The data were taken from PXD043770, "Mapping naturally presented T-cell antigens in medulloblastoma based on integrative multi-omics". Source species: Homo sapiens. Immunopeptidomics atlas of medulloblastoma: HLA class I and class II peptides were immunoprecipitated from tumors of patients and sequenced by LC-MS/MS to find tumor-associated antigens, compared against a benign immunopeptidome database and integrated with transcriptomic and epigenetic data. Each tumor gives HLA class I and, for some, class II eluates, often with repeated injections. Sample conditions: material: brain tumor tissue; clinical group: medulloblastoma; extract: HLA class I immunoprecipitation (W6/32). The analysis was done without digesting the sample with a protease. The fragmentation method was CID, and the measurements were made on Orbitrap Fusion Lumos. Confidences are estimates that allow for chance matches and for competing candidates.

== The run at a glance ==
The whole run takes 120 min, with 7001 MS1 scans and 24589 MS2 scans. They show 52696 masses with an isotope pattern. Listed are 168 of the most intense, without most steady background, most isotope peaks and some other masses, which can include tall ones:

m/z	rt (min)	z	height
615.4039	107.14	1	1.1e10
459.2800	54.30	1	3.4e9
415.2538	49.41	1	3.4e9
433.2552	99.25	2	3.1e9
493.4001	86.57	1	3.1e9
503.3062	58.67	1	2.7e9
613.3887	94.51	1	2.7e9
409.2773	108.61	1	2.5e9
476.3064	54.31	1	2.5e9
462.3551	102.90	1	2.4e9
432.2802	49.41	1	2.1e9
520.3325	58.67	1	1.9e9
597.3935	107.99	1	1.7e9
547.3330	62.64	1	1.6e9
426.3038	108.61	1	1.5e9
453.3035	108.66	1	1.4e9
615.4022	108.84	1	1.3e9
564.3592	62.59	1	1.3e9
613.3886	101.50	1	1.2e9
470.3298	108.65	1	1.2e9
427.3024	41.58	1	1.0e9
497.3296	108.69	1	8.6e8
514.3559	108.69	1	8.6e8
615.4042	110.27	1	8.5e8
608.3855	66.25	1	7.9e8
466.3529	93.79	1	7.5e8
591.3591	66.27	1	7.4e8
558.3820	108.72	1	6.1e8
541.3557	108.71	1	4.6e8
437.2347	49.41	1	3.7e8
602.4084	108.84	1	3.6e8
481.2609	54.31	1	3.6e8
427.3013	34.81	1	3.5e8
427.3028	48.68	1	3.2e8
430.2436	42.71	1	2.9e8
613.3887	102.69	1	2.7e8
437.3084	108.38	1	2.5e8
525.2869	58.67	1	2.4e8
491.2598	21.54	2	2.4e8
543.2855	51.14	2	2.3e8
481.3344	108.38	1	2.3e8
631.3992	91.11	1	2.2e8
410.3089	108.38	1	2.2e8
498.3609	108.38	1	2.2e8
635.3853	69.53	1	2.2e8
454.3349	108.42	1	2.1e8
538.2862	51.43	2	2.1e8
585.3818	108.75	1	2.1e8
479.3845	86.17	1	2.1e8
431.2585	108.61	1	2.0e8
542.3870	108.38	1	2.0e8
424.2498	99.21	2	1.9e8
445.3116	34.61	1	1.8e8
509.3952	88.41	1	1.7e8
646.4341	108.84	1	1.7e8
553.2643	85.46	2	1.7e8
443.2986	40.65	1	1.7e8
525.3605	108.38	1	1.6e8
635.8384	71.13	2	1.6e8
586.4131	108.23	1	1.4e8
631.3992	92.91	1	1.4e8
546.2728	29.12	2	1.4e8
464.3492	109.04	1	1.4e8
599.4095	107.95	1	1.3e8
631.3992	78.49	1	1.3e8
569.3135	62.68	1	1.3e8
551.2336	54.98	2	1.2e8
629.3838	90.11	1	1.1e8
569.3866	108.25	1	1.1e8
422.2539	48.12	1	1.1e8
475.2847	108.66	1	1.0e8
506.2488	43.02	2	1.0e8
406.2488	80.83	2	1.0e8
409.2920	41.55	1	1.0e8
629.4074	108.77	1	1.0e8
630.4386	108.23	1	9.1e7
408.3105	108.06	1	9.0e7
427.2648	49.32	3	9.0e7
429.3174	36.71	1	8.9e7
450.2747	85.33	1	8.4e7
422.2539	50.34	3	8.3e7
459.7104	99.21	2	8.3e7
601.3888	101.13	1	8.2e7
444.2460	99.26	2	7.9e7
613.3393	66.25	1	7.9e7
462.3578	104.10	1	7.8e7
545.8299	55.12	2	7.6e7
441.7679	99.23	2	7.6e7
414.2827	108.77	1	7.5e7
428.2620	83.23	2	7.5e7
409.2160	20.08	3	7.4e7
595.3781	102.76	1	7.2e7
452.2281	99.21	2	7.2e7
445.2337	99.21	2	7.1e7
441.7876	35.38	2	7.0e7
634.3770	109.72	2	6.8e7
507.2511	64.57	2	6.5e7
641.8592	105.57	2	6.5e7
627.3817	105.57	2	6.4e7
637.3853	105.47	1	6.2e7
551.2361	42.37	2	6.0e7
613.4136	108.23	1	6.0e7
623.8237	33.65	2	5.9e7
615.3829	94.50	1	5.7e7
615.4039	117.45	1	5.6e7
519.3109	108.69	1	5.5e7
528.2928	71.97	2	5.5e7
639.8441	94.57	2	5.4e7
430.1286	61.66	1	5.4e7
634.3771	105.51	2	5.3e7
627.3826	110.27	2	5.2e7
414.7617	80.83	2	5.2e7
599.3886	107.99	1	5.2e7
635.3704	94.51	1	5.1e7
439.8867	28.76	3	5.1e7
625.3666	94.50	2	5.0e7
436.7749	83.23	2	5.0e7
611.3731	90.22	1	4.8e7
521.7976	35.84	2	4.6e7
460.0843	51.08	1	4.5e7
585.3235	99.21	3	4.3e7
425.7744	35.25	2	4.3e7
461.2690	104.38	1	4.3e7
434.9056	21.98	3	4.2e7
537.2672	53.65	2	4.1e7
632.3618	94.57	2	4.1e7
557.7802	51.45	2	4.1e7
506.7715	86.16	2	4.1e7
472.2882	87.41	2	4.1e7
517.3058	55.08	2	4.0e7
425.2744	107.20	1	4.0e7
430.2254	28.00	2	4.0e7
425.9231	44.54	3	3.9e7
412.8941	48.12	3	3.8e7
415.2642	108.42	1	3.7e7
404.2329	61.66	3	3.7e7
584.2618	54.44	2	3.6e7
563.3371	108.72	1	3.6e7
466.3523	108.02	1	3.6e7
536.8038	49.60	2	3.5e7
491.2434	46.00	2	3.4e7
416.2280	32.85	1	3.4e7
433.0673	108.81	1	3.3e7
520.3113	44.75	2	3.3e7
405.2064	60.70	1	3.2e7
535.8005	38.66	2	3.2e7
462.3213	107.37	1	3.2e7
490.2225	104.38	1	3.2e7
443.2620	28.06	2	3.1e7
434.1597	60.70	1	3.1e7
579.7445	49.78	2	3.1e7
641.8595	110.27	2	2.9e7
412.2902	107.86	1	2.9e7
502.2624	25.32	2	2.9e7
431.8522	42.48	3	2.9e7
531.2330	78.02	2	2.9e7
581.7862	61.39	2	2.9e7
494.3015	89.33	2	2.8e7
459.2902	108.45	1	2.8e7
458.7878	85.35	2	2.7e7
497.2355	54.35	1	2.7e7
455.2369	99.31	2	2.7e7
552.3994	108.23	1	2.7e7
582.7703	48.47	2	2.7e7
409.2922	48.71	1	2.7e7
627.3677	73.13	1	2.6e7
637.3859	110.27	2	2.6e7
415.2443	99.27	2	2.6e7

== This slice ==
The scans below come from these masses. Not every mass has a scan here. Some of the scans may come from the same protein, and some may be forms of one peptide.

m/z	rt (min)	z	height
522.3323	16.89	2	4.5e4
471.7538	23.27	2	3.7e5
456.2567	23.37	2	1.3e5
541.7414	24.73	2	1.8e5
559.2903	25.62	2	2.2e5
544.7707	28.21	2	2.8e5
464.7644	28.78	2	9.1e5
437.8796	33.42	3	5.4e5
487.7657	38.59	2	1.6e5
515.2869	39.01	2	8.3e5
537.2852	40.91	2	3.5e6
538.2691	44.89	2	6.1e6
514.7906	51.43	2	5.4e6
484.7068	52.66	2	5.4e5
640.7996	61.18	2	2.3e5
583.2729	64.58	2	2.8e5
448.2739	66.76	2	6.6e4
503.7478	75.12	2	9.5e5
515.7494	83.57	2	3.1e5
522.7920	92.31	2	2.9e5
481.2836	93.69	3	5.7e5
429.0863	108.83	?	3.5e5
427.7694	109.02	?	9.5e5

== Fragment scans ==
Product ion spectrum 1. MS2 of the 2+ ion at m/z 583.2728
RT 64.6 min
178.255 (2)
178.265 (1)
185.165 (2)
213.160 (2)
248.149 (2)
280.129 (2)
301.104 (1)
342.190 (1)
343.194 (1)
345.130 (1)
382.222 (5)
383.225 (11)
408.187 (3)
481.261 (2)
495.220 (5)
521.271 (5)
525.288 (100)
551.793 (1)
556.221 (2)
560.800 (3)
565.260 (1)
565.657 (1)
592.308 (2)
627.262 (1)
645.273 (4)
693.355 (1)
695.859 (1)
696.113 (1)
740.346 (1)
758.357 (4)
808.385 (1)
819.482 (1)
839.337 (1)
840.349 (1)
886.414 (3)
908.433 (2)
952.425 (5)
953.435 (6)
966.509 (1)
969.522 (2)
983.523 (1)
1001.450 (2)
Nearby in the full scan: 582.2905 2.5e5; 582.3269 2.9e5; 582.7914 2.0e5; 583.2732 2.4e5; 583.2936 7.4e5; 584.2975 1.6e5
Peptide call: EEVDTALQNF - 90%
Source protein: Brefeldin A-inhibited guanine nucleotide-exchange protein 3 (ARFGEF3, Q5TH69)
Explained peaks: 280.129 is y2; 408.187 is y3; 521.271 is y4; 592.308 is y5; 693.355 is y6; 808.385 is y7; 645.273 is b6; 758.357 is b7; 886.414 is b8; 556.221 is b5-H2O; 627.262 is b6-H2O; 740.346 is b7-H2O

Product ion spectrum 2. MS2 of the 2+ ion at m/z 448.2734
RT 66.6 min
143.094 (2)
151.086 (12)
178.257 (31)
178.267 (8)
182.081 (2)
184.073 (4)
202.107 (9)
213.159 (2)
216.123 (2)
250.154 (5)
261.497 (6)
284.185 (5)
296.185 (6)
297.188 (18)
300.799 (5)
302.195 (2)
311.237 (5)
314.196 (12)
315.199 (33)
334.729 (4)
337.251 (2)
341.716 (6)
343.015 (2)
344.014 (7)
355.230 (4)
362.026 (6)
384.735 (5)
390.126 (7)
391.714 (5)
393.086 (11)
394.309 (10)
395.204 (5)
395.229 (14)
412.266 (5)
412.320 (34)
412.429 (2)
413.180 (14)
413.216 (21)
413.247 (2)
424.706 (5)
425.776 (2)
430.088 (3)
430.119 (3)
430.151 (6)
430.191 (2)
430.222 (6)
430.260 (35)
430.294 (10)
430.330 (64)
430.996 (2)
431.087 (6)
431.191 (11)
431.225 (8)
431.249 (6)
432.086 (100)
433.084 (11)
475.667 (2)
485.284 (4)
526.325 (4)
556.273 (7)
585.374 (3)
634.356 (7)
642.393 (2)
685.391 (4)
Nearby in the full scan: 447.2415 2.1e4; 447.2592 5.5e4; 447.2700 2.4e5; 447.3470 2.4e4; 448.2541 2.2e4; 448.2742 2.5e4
Peptide call: unassigned

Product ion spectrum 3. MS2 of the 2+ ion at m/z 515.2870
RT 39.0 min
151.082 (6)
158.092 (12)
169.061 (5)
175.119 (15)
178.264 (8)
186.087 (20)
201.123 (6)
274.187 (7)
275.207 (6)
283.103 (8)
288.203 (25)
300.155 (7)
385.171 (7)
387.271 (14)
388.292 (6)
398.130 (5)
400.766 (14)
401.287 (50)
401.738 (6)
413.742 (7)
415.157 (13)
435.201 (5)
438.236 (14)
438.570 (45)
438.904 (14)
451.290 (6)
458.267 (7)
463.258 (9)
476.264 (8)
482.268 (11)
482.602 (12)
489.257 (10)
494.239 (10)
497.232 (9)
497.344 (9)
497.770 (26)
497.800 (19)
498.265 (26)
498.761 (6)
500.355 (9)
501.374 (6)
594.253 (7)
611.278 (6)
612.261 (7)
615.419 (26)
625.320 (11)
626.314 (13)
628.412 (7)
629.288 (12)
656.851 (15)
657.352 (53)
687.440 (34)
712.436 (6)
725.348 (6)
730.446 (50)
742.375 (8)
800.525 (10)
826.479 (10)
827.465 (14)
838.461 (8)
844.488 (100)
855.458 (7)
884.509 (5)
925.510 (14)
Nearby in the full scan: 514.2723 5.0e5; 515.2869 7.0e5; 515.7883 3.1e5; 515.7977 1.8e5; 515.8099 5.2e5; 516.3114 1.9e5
Peptide call: NANDTIILR - 99%
Source protein: RNA-binding protein 10 (RBM10, P98175)
Explained peaks: 175.119 is y1; 288.203 is y2; 401.287 is y3; 615.419 is y5; 730.446 is y6; 844.488 is y7; 458.267 is y8(2+); 186.087 is b2; 415.157 is b4; 629.288 is b6; 742.375 is b7; 855.458 is b8; 497.344 is y4-NH3; 712.436 is y6-H2O; 826.479 is y7-H2O; 827.465 is y7-NH3; 413.742 is y7-H2O(2+); 169.061 is b2-NH3; 283.103 is b3-NH3; 398.130 is b4-NH3; 611.278 is b6-H2O; 612.261 is b6-NH3; 725.348 is b7-NH3; 158.092 is a2
Likely interfering peptide: ETIGEILKK, charge 2, m/z 515.81; its peaks: 275.207 is y2; 388.292 is y3; 501.374 is y4; 687.440 is y6; 800.525 is y7; 884.509 is b8

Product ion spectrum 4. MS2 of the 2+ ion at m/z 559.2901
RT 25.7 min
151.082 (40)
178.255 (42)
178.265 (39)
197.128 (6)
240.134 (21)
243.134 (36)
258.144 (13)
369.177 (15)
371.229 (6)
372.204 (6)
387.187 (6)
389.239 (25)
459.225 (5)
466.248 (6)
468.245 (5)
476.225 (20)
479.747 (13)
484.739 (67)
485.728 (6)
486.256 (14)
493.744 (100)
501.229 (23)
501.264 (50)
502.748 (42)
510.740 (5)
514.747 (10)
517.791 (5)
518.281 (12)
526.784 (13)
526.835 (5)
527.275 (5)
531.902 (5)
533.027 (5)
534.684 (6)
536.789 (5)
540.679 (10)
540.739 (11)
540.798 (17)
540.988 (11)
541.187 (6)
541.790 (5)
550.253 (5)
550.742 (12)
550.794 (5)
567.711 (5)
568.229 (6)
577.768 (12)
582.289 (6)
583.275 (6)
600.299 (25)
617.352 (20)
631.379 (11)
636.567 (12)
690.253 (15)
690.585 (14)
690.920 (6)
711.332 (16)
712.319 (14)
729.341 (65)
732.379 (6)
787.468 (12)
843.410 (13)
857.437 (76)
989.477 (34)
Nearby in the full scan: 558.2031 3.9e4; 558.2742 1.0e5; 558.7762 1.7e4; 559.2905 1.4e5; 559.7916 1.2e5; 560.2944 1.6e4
Peptide call: KEQDVEKEL - 99%
Source protein: Endoplasmic reticulum membrane sensor NFE2L1 (NFE2L1, Q14494)
Explained peaks: 389.239 is y3; 518.281 is y4; 617.352 is y5; 732.379 is y6; 989.477 is y8; 258.144 is b2; 501.229 is b4; 600.299 is b5; 729.341 is b6; 857.437 is b7; 493.744 is b8(2+); 243.134 is y2-H2O; 371.229 is y3-H2O; 843.410 is y7-NH3; 240.134 is b2-H2O; 369.177 is b3-NH3; 582.289 is b5-H2O; 583.275 is b5-NH3; 711.332 is b6-H2O; 712.319 is b6-NH3; 484.739 is b8-H2O(2+); 387.187 is int(EKE); 486.256 is int(VEKE)

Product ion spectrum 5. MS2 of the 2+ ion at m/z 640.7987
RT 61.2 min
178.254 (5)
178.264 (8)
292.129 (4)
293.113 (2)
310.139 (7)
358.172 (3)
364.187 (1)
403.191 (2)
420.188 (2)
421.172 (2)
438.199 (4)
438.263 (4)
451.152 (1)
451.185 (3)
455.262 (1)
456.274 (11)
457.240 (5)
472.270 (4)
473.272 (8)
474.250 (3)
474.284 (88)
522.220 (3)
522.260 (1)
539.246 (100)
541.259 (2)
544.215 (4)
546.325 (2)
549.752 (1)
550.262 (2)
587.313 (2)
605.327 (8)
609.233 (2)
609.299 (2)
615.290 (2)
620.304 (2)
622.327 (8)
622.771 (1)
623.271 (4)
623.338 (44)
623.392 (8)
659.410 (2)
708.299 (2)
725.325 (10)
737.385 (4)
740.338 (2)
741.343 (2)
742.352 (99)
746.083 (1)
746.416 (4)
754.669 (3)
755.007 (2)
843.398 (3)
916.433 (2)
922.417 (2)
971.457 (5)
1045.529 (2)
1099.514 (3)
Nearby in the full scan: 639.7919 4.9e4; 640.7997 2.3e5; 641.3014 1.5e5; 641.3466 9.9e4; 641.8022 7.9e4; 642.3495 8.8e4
Peptide call: NWNEVVTQQY - 99%
Source protein: Nardilysin (NRDC, O43847)
Explained peaks: 310.139 is y2; 438.199 is y3; 539.246 is y4; 737.385 is y6; 544.215 is b4; 742.352 is b6; 843.398 is b7; 971.457 is b8; 1099.514 is b9; 292.129 is y2-H2O; 293.113 is y2-NH3; 420.188 is y3-H2O; 421.172 is y3-NH3; 522.220 is y4-NH3; 620.304 is y5-H2O; 725.325 is b6-NH3; 358.172 is int(TQQ); 457.240 is int(VTQQ)

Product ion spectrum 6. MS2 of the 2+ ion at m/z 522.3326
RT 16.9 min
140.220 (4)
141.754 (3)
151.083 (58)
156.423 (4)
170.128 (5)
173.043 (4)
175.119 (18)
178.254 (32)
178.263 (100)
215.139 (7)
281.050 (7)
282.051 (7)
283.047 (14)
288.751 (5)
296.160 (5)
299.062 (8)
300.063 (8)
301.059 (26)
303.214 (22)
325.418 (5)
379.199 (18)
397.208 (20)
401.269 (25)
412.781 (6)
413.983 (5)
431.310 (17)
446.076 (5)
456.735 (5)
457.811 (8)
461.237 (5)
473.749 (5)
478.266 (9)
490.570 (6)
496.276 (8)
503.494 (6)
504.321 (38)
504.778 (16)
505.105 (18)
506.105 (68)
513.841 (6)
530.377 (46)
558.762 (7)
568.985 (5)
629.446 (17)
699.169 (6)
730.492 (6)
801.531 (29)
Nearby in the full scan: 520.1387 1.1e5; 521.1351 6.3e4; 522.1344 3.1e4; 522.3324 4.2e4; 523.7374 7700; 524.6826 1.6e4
Peptide call: EIATVVKKR - 99%
Source protein: Aspartate aminotransferase, mitochondrial (GOT2, P00505)
Explained peaks: 175.119 is y1; 303.214 is y2; 431.310 is y3; 530.377 is y4; 629.446 is y5; 730.492 is y6; 801.531 is y7; 401.269 is y7(2+); 457.811 is y8(2+); 296.160 is b3-H2O; 397.208 is b4-H2O; 496.276 is b5-H2O; 215.139 is a2

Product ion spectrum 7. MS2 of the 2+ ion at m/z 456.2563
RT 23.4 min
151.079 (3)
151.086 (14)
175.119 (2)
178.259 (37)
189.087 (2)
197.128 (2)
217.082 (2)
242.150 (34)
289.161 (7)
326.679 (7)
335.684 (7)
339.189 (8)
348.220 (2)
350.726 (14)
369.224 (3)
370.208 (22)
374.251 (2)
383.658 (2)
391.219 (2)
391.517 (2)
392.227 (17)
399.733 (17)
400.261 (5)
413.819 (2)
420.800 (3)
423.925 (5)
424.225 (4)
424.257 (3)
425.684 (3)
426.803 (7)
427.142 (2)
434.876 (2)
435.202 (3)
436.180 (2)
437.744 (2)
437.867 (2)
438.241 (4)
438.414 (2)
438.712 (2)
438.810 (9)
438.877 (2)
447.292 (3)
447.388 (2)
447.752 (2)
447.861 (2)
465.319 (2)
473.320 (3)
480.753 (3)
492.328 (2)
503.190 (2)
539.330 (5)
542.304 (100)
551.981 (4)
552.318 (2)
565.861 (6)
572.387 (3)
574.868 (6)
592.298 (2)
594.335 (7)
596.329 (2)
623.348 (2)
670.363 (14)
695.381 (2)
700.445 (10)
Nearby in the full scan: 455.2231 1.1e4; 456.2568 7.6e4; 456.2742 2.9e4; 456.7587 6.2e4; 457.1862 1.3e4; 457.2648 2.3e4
Peptide call: GAIQPGVNR - 99%
Source protein: Dachshund homolog 1 (DACH1, Q9UI36) (or a close relative)
Explained peaks: 175.119 is y1; 289.161 is y2; 542.304 is y5; 670.363 is y6; 335.684 is y6(2+); 392.227 is y7(2+); 242.150 is b3; 370.208 is b4; 623.348 is b7

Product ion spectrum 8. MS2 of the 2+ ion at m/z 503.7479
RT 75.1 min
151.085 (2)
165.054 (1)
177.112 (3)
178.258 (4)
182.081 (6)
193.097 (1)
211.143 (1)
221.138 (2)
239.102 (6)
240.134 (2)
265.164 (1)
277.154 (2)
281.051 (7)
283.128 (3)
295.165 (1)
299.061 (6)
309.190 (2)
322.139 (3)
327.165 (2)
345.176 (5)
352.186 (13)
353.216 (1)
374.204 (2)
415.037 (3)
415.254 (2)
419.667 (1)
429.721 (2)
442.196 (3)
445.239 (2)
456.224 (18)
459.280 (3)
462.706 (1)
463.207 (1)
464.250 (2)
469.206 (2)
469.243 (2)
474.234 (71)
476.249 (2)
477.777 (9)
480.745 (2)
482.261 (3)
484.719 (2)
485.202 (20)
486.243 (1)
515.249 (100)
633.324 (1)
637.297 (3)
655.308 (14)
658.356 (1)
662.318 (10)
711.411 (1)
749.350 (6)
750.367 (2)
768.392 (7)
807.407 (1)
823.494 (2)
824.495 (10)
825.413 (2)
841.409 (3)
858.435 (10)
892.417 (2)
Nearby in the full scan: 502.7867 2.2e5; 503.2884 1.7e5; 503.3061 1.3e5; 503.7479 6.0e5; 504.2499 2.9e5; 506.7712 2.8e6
Peptide call: GTVSFYLGY - 99%
Source protein: Ubiquitin-like modifier-activating enzyme 5 (UBA5, Q9GZZ9)
Explained peaks: 182.081 is y1; 239.102 is y2; 352.186 is y3; 515.249 is y4; 662.318 is y5; 749.350 is y6; 345.176 is b4; 655.308 is b6; 768.392 is b7; 825.413 is b8; 240.134 is b3-H2O; 327.165 is b4-H2O; 474.234 is b5-H2O; 637.297 is b6-H2O; 807.407 is b8-H2O; 277.154 is int(YL)

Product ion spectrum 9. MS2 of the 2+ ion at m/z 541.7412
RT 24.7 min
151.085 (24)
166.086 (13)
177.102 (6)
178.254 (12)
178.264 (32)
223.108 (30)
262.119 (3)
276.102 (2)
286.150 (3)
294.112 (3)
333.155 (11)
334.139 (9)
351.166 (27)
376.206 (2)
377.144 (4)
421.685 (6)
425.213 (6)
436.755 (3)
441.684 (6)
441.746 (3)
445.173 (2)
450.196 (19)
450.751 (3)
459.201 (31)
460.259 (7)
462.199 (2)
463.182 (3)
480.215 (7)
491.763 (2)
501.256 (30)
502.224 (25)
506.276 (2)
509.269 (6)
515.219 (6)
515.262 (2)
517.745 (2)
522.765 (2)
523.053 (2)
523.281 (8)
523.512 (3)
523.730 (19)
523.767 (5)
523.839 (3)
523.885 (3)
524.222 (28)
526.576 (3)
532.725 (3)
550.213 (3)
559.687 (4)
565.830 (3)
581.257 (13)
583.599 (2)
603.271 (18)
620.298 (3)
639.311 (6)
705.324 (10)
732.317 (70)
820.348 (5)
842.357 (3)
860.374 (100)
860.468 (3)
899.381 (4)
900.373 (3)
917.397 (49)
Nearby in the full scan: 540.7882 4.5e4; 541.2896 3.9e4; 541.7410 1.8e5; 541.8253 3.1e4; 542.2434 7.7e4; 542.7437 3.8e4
Peptide call: RESETEQGF - 99%
Source protein: Endoplasmic reticulum membrane sensor NFE2L1 (NFE2L1, Q14494)
Explained peaks: 166.086 is y1; 223.108 is y2; 351.166 is y3; 581.257 is y5; 286.150 is b2; 502.224 is b4; 603.271 is b5; 732.317 is b6; 860.374 is b7; 917.397 is b8; 459.201 is b8(2+); 333.155 is y3-H2O; 334.139 is y3-NH3; 462.199 is y4-H2O; 463.182 is y4-NH3; 842.357 is b7-H2O; 421.685 is b7-H2O(2+); 899.381 is b8-H2O; 900.373 is b8-NH3; 450.196 is b8-H2O(2+)

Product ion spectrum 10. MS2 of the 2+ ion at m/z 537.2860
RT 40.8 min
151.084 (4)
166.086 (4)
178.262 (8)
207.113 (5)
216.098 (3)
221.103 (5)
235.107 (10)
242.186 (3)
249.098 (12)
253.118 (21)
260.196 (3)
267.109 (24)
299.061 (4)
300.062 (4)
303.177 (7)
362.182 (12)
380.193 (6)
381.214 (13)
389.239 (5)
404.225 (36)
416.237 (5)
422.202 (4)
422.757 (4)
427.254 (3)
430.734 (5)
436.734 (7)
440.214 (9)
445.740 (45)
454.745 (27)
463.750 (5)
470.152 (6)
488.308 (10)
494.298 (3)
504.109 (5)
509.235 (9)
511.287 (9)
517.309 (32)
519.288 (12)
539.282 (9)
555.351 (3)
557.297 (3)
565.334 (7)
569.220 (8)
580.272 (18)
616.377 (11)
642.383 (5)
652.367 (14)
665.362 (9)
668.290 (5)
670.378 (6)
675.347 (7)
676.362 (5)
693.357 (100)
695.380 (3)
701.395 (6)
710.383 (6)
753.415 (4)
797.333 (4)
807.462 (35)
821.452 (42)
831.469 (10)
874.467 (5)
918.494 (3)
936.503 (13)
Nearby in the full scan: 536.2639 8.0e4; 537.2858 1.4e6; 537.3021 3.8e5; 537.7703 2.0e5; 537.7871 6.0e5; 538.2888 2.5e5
Peptide call: HEIEALKSF - 99%
Source protein: Nardilysin (NRDC, O43847)
Explained peaks: 166.086 is y1; 253.118 is y2; 381.214 is y3; 494.298 is y4; 565.334 is y5; 807.462 is y7; 936.503 is y8; 267.109 is b2; 380.193 is b3; 509.235 is b4; 580.272 is b5; 693.357 is b6; 821.452 is b7; 454.745 is b8(2+); 235.107 is y2-H2O; 676.362 is y6-H2O; 918.494 is y8-H2O; 249.098 is b2-H2O; 362.182 is b3-H2O; 675.347 is b6-H2O; 445.740 is b8-H2O(2+); 665.362 is a6; 242.186 is int(LK); 427.254 is int(IEAL)

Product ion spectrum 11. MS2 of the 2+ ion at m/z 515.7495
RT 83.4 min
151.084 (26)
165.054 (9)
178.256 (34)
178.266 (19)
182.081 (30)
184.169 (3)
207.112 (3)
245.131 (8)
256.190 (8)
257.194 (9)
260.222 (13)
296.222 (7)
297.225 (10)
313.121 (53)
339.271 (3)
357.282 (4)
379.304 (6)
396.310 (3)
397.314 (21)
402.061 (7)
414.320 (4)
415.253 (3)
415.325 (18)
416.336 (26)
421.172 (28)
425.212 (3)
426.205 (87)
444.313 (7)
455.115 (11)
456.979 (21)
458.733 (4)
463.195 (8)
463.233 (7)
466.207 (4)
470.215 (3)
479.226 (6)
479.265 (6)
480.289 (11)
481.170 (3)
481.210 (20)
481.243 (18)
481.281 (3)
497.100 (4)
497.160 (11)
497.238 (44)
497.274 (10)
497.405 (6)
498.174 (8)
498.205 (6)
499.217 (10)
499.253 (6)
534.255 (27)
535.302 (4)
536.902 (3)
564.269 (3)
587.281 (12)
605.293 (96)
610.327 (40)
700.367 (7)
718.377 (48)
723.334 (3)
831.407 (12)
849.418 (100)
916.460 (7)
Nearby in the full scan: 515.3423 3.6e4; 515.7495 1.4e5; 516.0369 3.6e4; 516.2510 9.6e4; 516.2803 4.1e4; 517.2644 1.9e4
Peptide call: SFGELALMY - 99%
Source protein: cAMP-dependent protein kinase type II-beta regulatory subunit (PRKAR2B, P31323) (or a close relative)
Explained peaks: 182.081 is y1; 313.121 is y2; 426.205 is y3; 497.238 is y4; 610.327 is y5; 421.172 is b4; 534.255 is b5; 605.293 is b6; 718.377 is b7; 849.418 is b8; 587.281 is b6-H2O; 700.367 is b7-H2O; 831.407 is b8-H2O; 207.112 is a2; 245.131 is int(LM)

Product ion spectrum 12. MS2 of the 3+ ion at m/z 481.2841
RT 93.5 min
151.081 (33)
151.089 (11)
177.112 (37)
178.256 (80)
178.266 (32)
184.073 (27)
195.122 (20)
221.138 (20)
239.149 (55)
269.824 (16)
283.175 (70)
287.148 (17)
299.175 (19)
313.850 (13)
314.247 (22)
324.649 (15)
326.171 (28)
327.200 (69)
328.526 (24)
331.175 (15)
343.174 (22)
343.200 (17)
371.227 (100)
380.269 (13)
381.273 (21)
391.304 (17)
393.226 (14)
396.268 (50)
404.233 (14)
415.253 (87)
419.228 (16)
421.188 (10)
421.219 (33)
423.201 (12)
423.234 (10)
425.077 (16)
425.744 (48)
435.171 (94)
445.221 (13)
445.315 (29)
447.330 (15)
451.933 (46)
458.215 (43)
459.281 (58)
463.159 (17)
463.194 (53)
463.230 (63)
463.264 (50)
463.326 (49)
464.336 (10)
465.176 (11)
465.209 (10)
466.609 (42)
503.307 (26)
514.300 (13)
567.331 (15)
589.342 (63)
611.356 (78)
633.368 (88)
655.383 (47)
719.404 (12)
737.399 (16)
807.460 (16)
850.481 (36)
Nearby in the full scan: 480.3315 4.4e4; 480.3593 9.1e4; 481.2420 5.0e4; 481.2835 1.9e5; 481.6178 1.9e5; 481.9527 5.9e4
Peptide call: no reliable match

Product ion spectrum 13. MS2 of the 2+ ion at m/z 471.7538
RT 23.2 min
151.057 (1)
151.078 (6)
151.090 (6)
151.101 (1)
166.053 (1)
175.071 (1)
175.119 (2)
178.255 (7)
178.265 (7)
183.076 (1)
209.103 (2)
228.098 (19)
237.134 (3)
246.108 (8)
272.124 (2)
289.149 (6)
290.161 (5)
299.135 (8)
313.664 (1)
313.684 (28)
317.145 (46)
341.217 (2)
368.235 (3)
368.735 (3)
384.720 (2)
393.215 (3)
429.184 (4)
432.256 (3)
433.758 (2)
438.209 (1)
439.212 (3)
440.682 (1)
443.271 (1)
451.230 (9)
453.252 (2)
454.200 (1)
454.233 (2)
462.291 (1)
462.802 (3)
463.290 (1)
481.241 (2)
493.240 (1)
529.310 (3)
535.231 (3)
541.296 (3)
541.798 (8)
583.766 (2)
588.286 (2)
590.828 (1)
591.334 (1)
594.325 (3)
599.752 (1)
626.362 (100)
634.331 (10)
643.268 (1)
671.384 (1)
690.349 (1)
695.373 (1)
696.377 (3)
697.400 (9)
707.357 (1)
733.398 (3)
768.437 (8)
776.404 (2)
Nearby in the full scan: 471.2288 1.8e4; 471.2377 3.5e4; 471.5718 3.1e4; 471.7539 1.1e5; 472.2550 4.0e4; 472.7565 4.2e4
Peptide call: SSAAPPTVGR - 99%
Source protein: Plexin-B1 (PLXNB1, O43157)
Explained peaks: 175.119 is y1; 432.256 is y4; 529.310 is y5; 626.362 is y6; 313.684 is y6(2+); 697.400 is y7; 768.437 is y8; 384.720 is y8(2+); 175.071 is b2; 246.108 is b3; 317.145 is b4; 228.098 is b3-H2O; 299.135 is b4-H2O; 493.240 is b6-H2O; 289.149 is a4

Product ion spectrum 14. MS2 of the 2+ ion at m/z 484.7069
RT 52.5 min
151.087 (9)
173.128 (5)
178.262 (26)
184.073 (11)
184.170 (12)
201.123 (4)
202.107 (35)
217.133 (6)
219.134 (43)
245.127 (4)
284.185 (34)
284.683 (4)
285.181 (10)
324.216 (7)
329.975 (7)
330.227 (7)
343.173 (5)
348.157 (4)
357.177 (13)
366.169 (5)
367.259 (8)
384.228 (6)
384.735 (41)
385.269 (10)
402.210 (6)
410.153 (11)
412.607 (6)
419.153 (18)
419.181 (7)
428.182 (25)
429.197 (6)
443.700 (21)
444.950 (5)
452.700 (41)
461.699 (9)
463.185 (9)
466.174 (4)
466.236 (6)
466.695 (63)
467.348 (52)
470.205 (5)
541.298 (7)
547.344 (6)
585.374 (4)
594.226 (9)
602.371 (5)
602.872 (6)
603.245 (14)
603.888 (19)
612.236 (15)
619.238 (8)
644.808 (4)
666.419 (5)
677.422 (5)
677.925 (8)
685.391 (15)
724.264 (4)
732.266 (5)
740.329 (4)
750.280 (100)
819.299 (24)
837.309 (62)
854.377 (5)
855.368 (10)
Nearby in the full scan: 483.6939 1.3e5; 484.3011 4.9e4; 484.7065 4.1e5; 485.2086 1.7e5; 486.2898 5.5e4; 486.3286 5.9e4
Peptide call: [Acetyl]-ADKMDM[Oxidation]SL - 98%
Source protein: THO complex subunit 4 (ALYREF, Q86V81)
Explained peaks: 219.134 is y2; 366.169 is y3; 612.236 is y5; 740.329 is y6; 428.182 is y7(2+); 357.177 is b3; 603.245 is b5; 750.280 is b6; 837.309 is b7; 201.123 is y2-H2O; 348.157 is y3-H2O; 463.185 is y4-H2O; 594.226 is y5-H2O; 419.181 is y7-H2O(2+); 470.205 is b4-H2O; 732.266 is b6-H2O; 819.299 is b7-H2O; 410.153 is b7-H2O(2+)

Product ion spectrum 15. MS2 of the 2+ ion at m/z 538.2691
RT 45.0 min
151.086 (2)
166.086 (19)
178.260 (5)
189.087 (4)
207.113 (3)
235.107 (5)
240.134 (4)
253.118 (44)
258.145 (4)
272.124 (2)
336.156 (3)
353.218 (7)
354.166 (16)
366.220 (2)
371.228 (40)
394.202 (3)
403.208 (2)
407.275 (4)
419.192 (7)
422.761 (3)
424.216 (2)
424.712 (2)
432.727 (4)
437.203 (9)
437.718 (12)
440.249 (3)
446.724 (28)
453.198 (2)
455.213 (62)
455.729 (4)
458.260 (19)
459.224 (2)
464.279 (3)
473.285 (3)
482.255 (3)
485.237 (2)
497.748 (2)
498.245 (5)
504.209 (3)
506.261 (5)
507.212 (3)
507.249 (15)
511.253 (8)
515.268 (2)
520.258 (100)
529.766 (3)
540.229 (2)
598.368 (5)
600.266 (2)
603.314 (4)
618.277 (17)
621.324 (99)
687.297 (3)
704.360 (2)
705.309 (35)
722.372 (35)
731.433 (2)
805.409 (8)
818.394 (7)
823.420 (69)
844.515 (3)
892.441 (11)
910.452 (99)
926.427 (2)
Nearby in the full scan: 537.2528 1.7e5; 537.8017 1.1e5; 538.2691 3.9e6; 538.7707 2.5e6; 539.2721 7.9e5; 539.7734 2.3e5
Peptide call: KEISYTTSF - 99%
Source protein: Broad substrate specificity ATP-binding cassette transporter ABCG2 (ABCG2, Q9UNQ0)
Explained peaks: 166.086 is y1; 253.118 is y2; 354.166 is y3; 455.213 is y4; 618.277 is y5; 705.309 is y6; 818.394 is y7; 258.145 is b2; 371.228 is b3; 458.260 is b4; 621.324 is b5; 722.372 is b6; 823.420 is b7; 910.452 is b8; 455.729 is b8(2+); 235.107 is y2-H2O; 336.156 is y3-H2O; 437.203 is y4-H2O; 600.266 is y5-H2O; 687.297 is y6-H2O; 240.134 is b2-H2O; 353.218 is b3-H2O; 440.249 is b4-H2O; 603.314 is b5-H2O; 704.360 is b6-H2O; 805.409 is b7-H2O; 403.208 is b7-H2O(2+); 892.441 is b8-H2O; 446.724 is b8-H2O(2+); 189.087 is int(TS); 453.198 is int(SYTT)

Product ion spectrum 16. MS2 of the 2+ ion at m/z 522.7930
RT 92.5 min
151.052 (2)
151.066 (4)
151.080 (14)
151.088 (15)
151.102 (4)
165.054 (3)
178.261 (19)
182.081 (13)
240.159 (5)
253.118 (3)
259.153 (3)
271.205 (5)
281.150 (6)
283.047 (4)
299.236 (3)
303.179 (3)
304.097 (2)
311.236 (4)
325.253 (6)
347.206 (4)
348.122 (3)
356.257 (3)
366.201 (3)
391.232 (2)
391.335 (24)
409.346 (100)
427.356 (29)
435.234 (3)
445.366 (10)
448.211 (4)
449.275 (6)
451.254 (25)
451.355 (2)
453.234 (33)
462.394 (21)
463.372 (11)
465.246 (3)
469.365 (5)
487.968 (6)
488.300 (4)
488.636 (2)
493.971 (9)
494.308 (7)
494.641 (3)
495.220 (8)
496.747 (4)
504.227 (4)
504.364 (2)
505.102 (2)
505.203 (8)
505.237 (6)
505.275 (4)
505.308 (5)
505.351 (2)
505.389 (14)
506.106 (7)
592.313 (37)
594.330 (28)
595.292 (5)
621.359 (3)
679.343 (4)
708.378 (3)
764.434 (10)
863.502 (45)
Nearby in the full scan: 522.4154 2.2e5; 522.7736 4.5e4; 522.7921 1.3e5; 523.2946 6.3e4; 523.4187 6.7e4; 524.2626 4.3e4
Peptide call: FLYGLGLVY - 99%
Source protein: Lysine-specific demethylase 6A (KDM6A, O15550) (or a close relative)
Explained peaks: 182.081 is y1; 281.150 is y2; 451.254 is y4; 621.359 is y6; 594.330 is b5; 764.434 is b7; 863.502 is b8

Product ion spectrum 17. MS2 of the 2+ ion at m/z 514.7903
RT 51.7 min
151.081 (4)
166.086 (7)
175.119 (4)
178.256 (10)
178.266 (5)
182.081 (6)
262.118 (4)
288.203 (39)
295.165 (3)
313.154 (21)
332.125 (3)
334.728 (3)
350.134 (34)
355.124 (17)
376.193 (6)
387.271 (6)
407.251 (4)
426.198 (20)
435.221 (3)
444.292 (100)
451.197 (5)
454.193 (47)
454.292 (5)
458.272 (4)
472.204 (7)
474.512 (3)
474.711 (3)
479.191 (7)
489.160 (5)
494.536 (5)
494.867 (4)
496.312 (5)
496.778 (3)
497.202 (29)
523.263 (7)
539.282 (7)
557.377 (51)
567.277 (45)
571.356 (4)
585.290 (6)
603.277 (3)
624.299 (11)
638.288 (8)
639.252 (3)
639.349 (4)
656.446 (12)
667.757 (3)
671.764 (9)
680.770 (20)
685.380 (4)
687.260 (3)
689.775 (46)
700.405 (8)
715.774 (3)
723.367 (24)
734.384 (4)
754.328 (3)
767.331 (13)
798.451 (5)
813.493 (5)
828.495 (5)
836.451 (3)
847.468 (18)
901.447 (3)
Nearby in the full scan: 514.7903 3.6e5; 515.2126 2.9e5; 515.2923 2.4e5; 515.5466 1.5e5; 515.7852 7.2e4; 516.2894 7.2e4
Peptide call: EAGDVIGVLR - 99%
Source protein: Nitric oxide synthase 3 (NOS3, P29474)
Explained peaks: 175.119 is y1; 288.203 is y2; 387.271 is y3; 444.292 is y4; 557.377 is y5; 656.446 is y6; 828.495 is y8; 472.204 is b5; 585.290 is b6; 355.124 is b4-H2O; 454.193 is b5-H2O; 567.277 is b6-H2O; 624.299 is b7-H2O; 723.367 is b8-H2O; 836.451 is b9-H2O

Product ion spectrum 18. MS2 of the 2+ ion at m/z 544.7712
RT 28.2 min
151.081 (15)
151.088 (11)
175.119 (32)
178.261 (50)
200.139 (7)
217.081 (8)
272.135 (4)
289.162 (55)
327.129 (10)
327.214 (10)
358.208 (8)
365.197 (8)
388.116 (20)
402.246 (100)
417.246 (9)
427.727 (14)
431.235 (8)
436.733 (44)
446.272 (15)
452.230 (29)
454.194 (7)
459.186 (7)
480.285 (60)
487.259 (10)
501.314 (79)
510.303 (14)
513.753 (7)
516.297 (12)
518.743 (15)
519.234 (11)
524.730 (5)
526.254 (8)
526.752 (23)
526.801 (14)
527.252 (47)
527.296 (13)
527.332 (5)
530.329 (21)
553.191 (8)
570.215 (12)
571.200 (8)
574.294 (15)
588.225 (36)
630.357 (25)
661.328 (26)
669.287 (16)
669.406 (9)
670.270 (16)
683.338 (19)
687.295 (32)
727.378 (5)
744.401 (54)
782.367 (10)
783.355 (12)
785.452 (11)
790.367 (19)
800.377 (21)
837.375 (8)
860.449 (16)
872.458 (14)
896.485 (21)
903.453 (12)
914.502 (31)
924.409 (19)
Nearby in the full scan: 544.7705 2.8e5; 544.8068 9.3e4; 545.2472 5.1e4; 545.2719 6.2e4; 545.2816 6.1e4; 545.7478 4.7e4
Peptide call: DTQNEVLNR - 99%
Source protein: Pleckstrin homology domain-containing family A member 6 (PLEKHA6, Q9Y2H5)
Explained peaks: 175.119 is y1; 289.162 is y2; 402.246 is y3; 501.314 is y4; 630.357 is y5; 744.401 is y6; 872.458 is y7; 436.733 is y7(2+); 487.259 is y8(2+); 217.081 is b2; 459.186 is b4; 588.225 is b5; 687.295 is b6; 800.377 is b7; 272.135 is y2-NH3; 727.378 is y6-NH3; 427.727 is y7-H2O(2+); 327.129 is b3-H2O; 570.215 is b5-H2O; 571.200 is b5-NH3; 669.287 is b6-H2O; 670.270 is b6-NH3; 782.367 is b7-H2O; 783.355 is b7-NH3
Likely interfering peptide: SVIESPSTNR, charge 2, m/z 545.28; its peaks: 574.294 is y5; 661.328 is y6; 790.367 is y7; 903.453 is y8

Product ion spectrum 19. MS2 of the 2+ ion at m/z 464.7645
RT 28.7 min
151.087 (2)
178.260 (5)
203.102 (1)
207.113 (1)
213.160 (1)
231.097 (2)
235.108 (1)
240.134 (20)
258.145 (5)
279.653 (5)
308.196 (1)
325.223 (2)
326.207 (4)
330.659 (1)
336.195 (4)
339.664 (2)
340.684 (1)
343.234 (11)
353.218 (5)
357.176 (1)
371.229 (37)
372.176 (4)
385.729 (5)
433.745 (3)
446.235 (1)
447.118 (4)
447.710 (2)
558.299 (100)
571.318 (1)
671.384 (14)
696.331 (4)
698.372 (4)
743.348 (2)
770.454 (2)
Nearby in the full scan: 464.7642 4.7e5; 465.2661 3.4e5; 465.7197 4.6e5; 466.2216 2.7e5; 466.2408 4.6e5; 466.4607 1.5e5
Peptide call: GTVLPSAQR - 90%
Source protein: Galectin-9B (LGALS9B, Q3B8N2) (or a close relative)
Explained peaks: 558.299 is y5; 279.653 is y5(2+); 671.384 is y6; 336.195 is y6(2+); 770.454 is y7; 385.729 is y7(2+); 258.145 is b3; 371.229 is b4; 240.134 is b3-H2O; 353.218 is b4-H2O; 343.234 is a4; 213.160 is int(VL)

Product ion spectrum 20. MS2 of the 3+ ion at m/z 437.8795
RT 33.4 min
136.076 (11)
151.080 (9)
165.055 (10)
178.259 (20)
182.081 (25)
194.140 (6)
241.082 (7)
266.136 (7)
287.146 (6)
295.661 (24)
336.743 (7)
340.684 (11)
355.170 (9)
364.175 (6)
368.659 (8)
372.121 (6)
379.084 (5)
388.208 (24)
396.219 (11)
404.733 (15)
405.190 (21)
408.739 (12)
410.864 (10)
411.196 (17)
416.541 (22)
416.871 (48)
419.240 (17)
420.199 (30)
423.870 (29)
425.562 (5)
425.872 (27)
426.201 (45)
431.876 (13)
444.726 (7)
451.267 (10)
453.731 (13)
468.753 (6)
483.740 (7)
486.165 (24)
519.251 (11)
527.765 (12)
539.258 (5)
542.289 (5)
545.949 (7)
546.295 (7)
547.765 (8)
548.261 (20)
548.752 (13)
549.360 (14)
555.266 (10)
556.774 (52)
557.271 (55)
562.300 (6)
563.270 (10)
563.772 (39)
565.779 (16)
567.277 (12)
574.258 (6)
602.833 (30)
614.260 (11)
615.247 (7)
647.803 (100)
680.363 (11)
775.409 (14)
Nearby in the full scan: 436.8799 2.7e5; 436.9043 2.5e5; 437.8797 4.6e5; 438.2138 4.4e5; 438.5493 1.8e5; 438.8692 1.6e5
Peptide call: QEMDKLKEQY - 99%
Source protein: Cingulin-like protein 1 (CGNL1, Q0VF96)
Explained peaks: 182.081 is y1; 567.277 is y4; 680.363 is y5; 340.684 is y5(2+); 404.733 is y6(2+); 527.765 is y8(2+); 565.779 is b9(2+); 396.219 is y6-NH3(2+); 453.731 is y7-NH3(2+); 519.251 is y8-NH3(2+); 241.082 is b2-NH3; 372.121 is b3-NH3; 486.165 is b4-H2O; 614.260 is b5-H2O; 615.247 is b5-NH3; 364.175 is b6-H2O(2+); 556.774 is b9-H2O(2+); 557.271 is b9-NH3(2+); 431.876 is prec-H2O(3+); 136.076 is Imm-Y

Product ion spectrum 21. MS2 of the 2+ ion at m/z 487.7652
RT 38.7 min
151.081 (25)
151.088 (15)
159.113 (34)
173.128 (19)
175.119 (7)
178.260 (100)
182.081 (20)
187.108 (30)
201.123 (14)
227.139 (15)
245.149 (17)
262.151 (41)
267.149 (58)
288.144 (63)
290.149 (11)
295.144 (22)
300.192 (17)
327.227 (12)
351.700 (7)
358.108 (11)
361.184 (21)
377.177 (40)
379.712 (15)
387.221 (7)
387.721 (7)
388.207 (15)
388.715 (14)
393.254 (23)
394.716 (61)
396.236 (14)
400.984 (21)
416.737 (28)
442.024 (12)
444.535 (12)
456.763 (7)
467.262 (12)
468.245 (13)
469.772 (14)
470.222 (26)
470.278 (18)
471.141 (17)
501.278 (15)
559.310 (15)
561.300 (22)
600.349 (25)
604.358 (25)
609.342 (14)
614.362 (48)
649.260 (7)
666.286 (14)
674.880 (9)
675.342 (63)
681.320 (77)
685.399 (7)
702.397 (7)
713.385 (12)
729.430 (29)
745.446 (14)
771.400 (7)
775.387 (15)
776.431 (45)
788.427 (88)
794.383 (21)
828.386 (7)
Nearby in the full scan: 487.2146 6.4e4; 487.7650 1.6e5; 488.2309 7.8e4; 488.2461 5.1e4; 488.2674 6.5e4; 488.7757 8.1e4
Peptide call: SVINAIDSR - 99%
Source protein: RB1-inducible coiled-coil protein 1 (RB1CC1, Q8TDY2)
Explained peaks: 175.119 is y1; 262.151 is y2; 377.177 is y3; 561.300 is y5; 675.342 is y6; 788.427 is y7; 394.716 is y7(2+); 187.108 is b2; 300.192 is b3; 713.385 is b7; 771.400 is y7-NH3; 467.262 is b5-H2O; 468.245 is b5-NH3; 159.113 is a2

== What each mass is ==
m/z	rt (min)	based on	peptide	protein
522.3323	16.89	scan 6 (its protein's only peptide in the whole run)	EIATVVKKR	GOT2 (rests on one peptide)
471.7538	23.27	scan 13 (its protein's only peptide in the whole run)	SSAAPPTVGR	PLXNB1 (rests on one peptide)
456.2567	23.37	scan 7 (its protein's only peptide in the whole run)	GAIQPGVNR	DACH1 (or a close relative) (rests on one peptide)
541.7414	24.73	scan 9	RESETEQGF	NFE2L1
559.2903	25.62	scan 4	KEQDVEKEL	NFE2L1
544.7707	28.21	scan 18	DTQNEVLNR	PLEKHA6
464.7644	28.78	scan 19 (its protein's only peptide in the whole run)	GTVLPSAQR	LGALS9B (or a close relative) (rests on one peptide)
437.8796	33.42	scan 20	QEMDKLKEQY	CGNL1
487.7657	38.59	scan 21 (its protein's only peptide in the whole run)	SVINAIDSR	RB1CC1 (rests on one peptide)
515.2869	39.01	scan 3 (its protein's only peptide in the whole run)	NANDTIILR	RBM10 (rests on one peptide)
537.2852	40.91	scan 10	HEIEALKSF	NRDC
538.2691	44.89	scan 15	KEISYTTSF	ABCG2
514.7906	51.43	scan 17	EAGDVIGVLR	NOS3
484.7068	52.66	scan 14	[Acetyl]-ADKMDM[Oxidation]SL	ALYREF
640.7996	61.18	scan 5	NWNEVVTQQY	NRDC
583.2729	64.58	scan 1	EEVDTALQNF	ARFGEF3
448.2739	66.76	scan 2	unknown	-
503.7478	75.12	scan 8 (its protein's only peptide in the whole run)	GTVSFYLGY	UBA5 (rests on one peptide)
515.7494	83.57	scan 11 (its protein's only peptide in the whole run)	SFGELALMY	PRKAR2B (or a close relative) (rests on one peptide)
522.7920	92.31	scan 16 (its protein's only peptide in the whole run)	FLYGLGLVY	KDM6A (or a close relative) (rests on one peptide)
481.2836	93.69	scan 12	unknown	-
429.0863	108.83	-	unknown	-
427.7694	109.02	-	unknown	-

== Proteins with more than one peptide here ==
- Scans 4 and 9: 2 peptides of Endoplasmic reticulum membrane sensor NFE2L1 (NFE2L1, Q14494). These scans cover residues 141-149 and 199-207 of its 772 residues.
- Scans 5 and 10: 2 peptides of Nardilysin (NRDC, O43847). These scans cover residues 1039-1048 and 1055-1063 of its 1151 residues.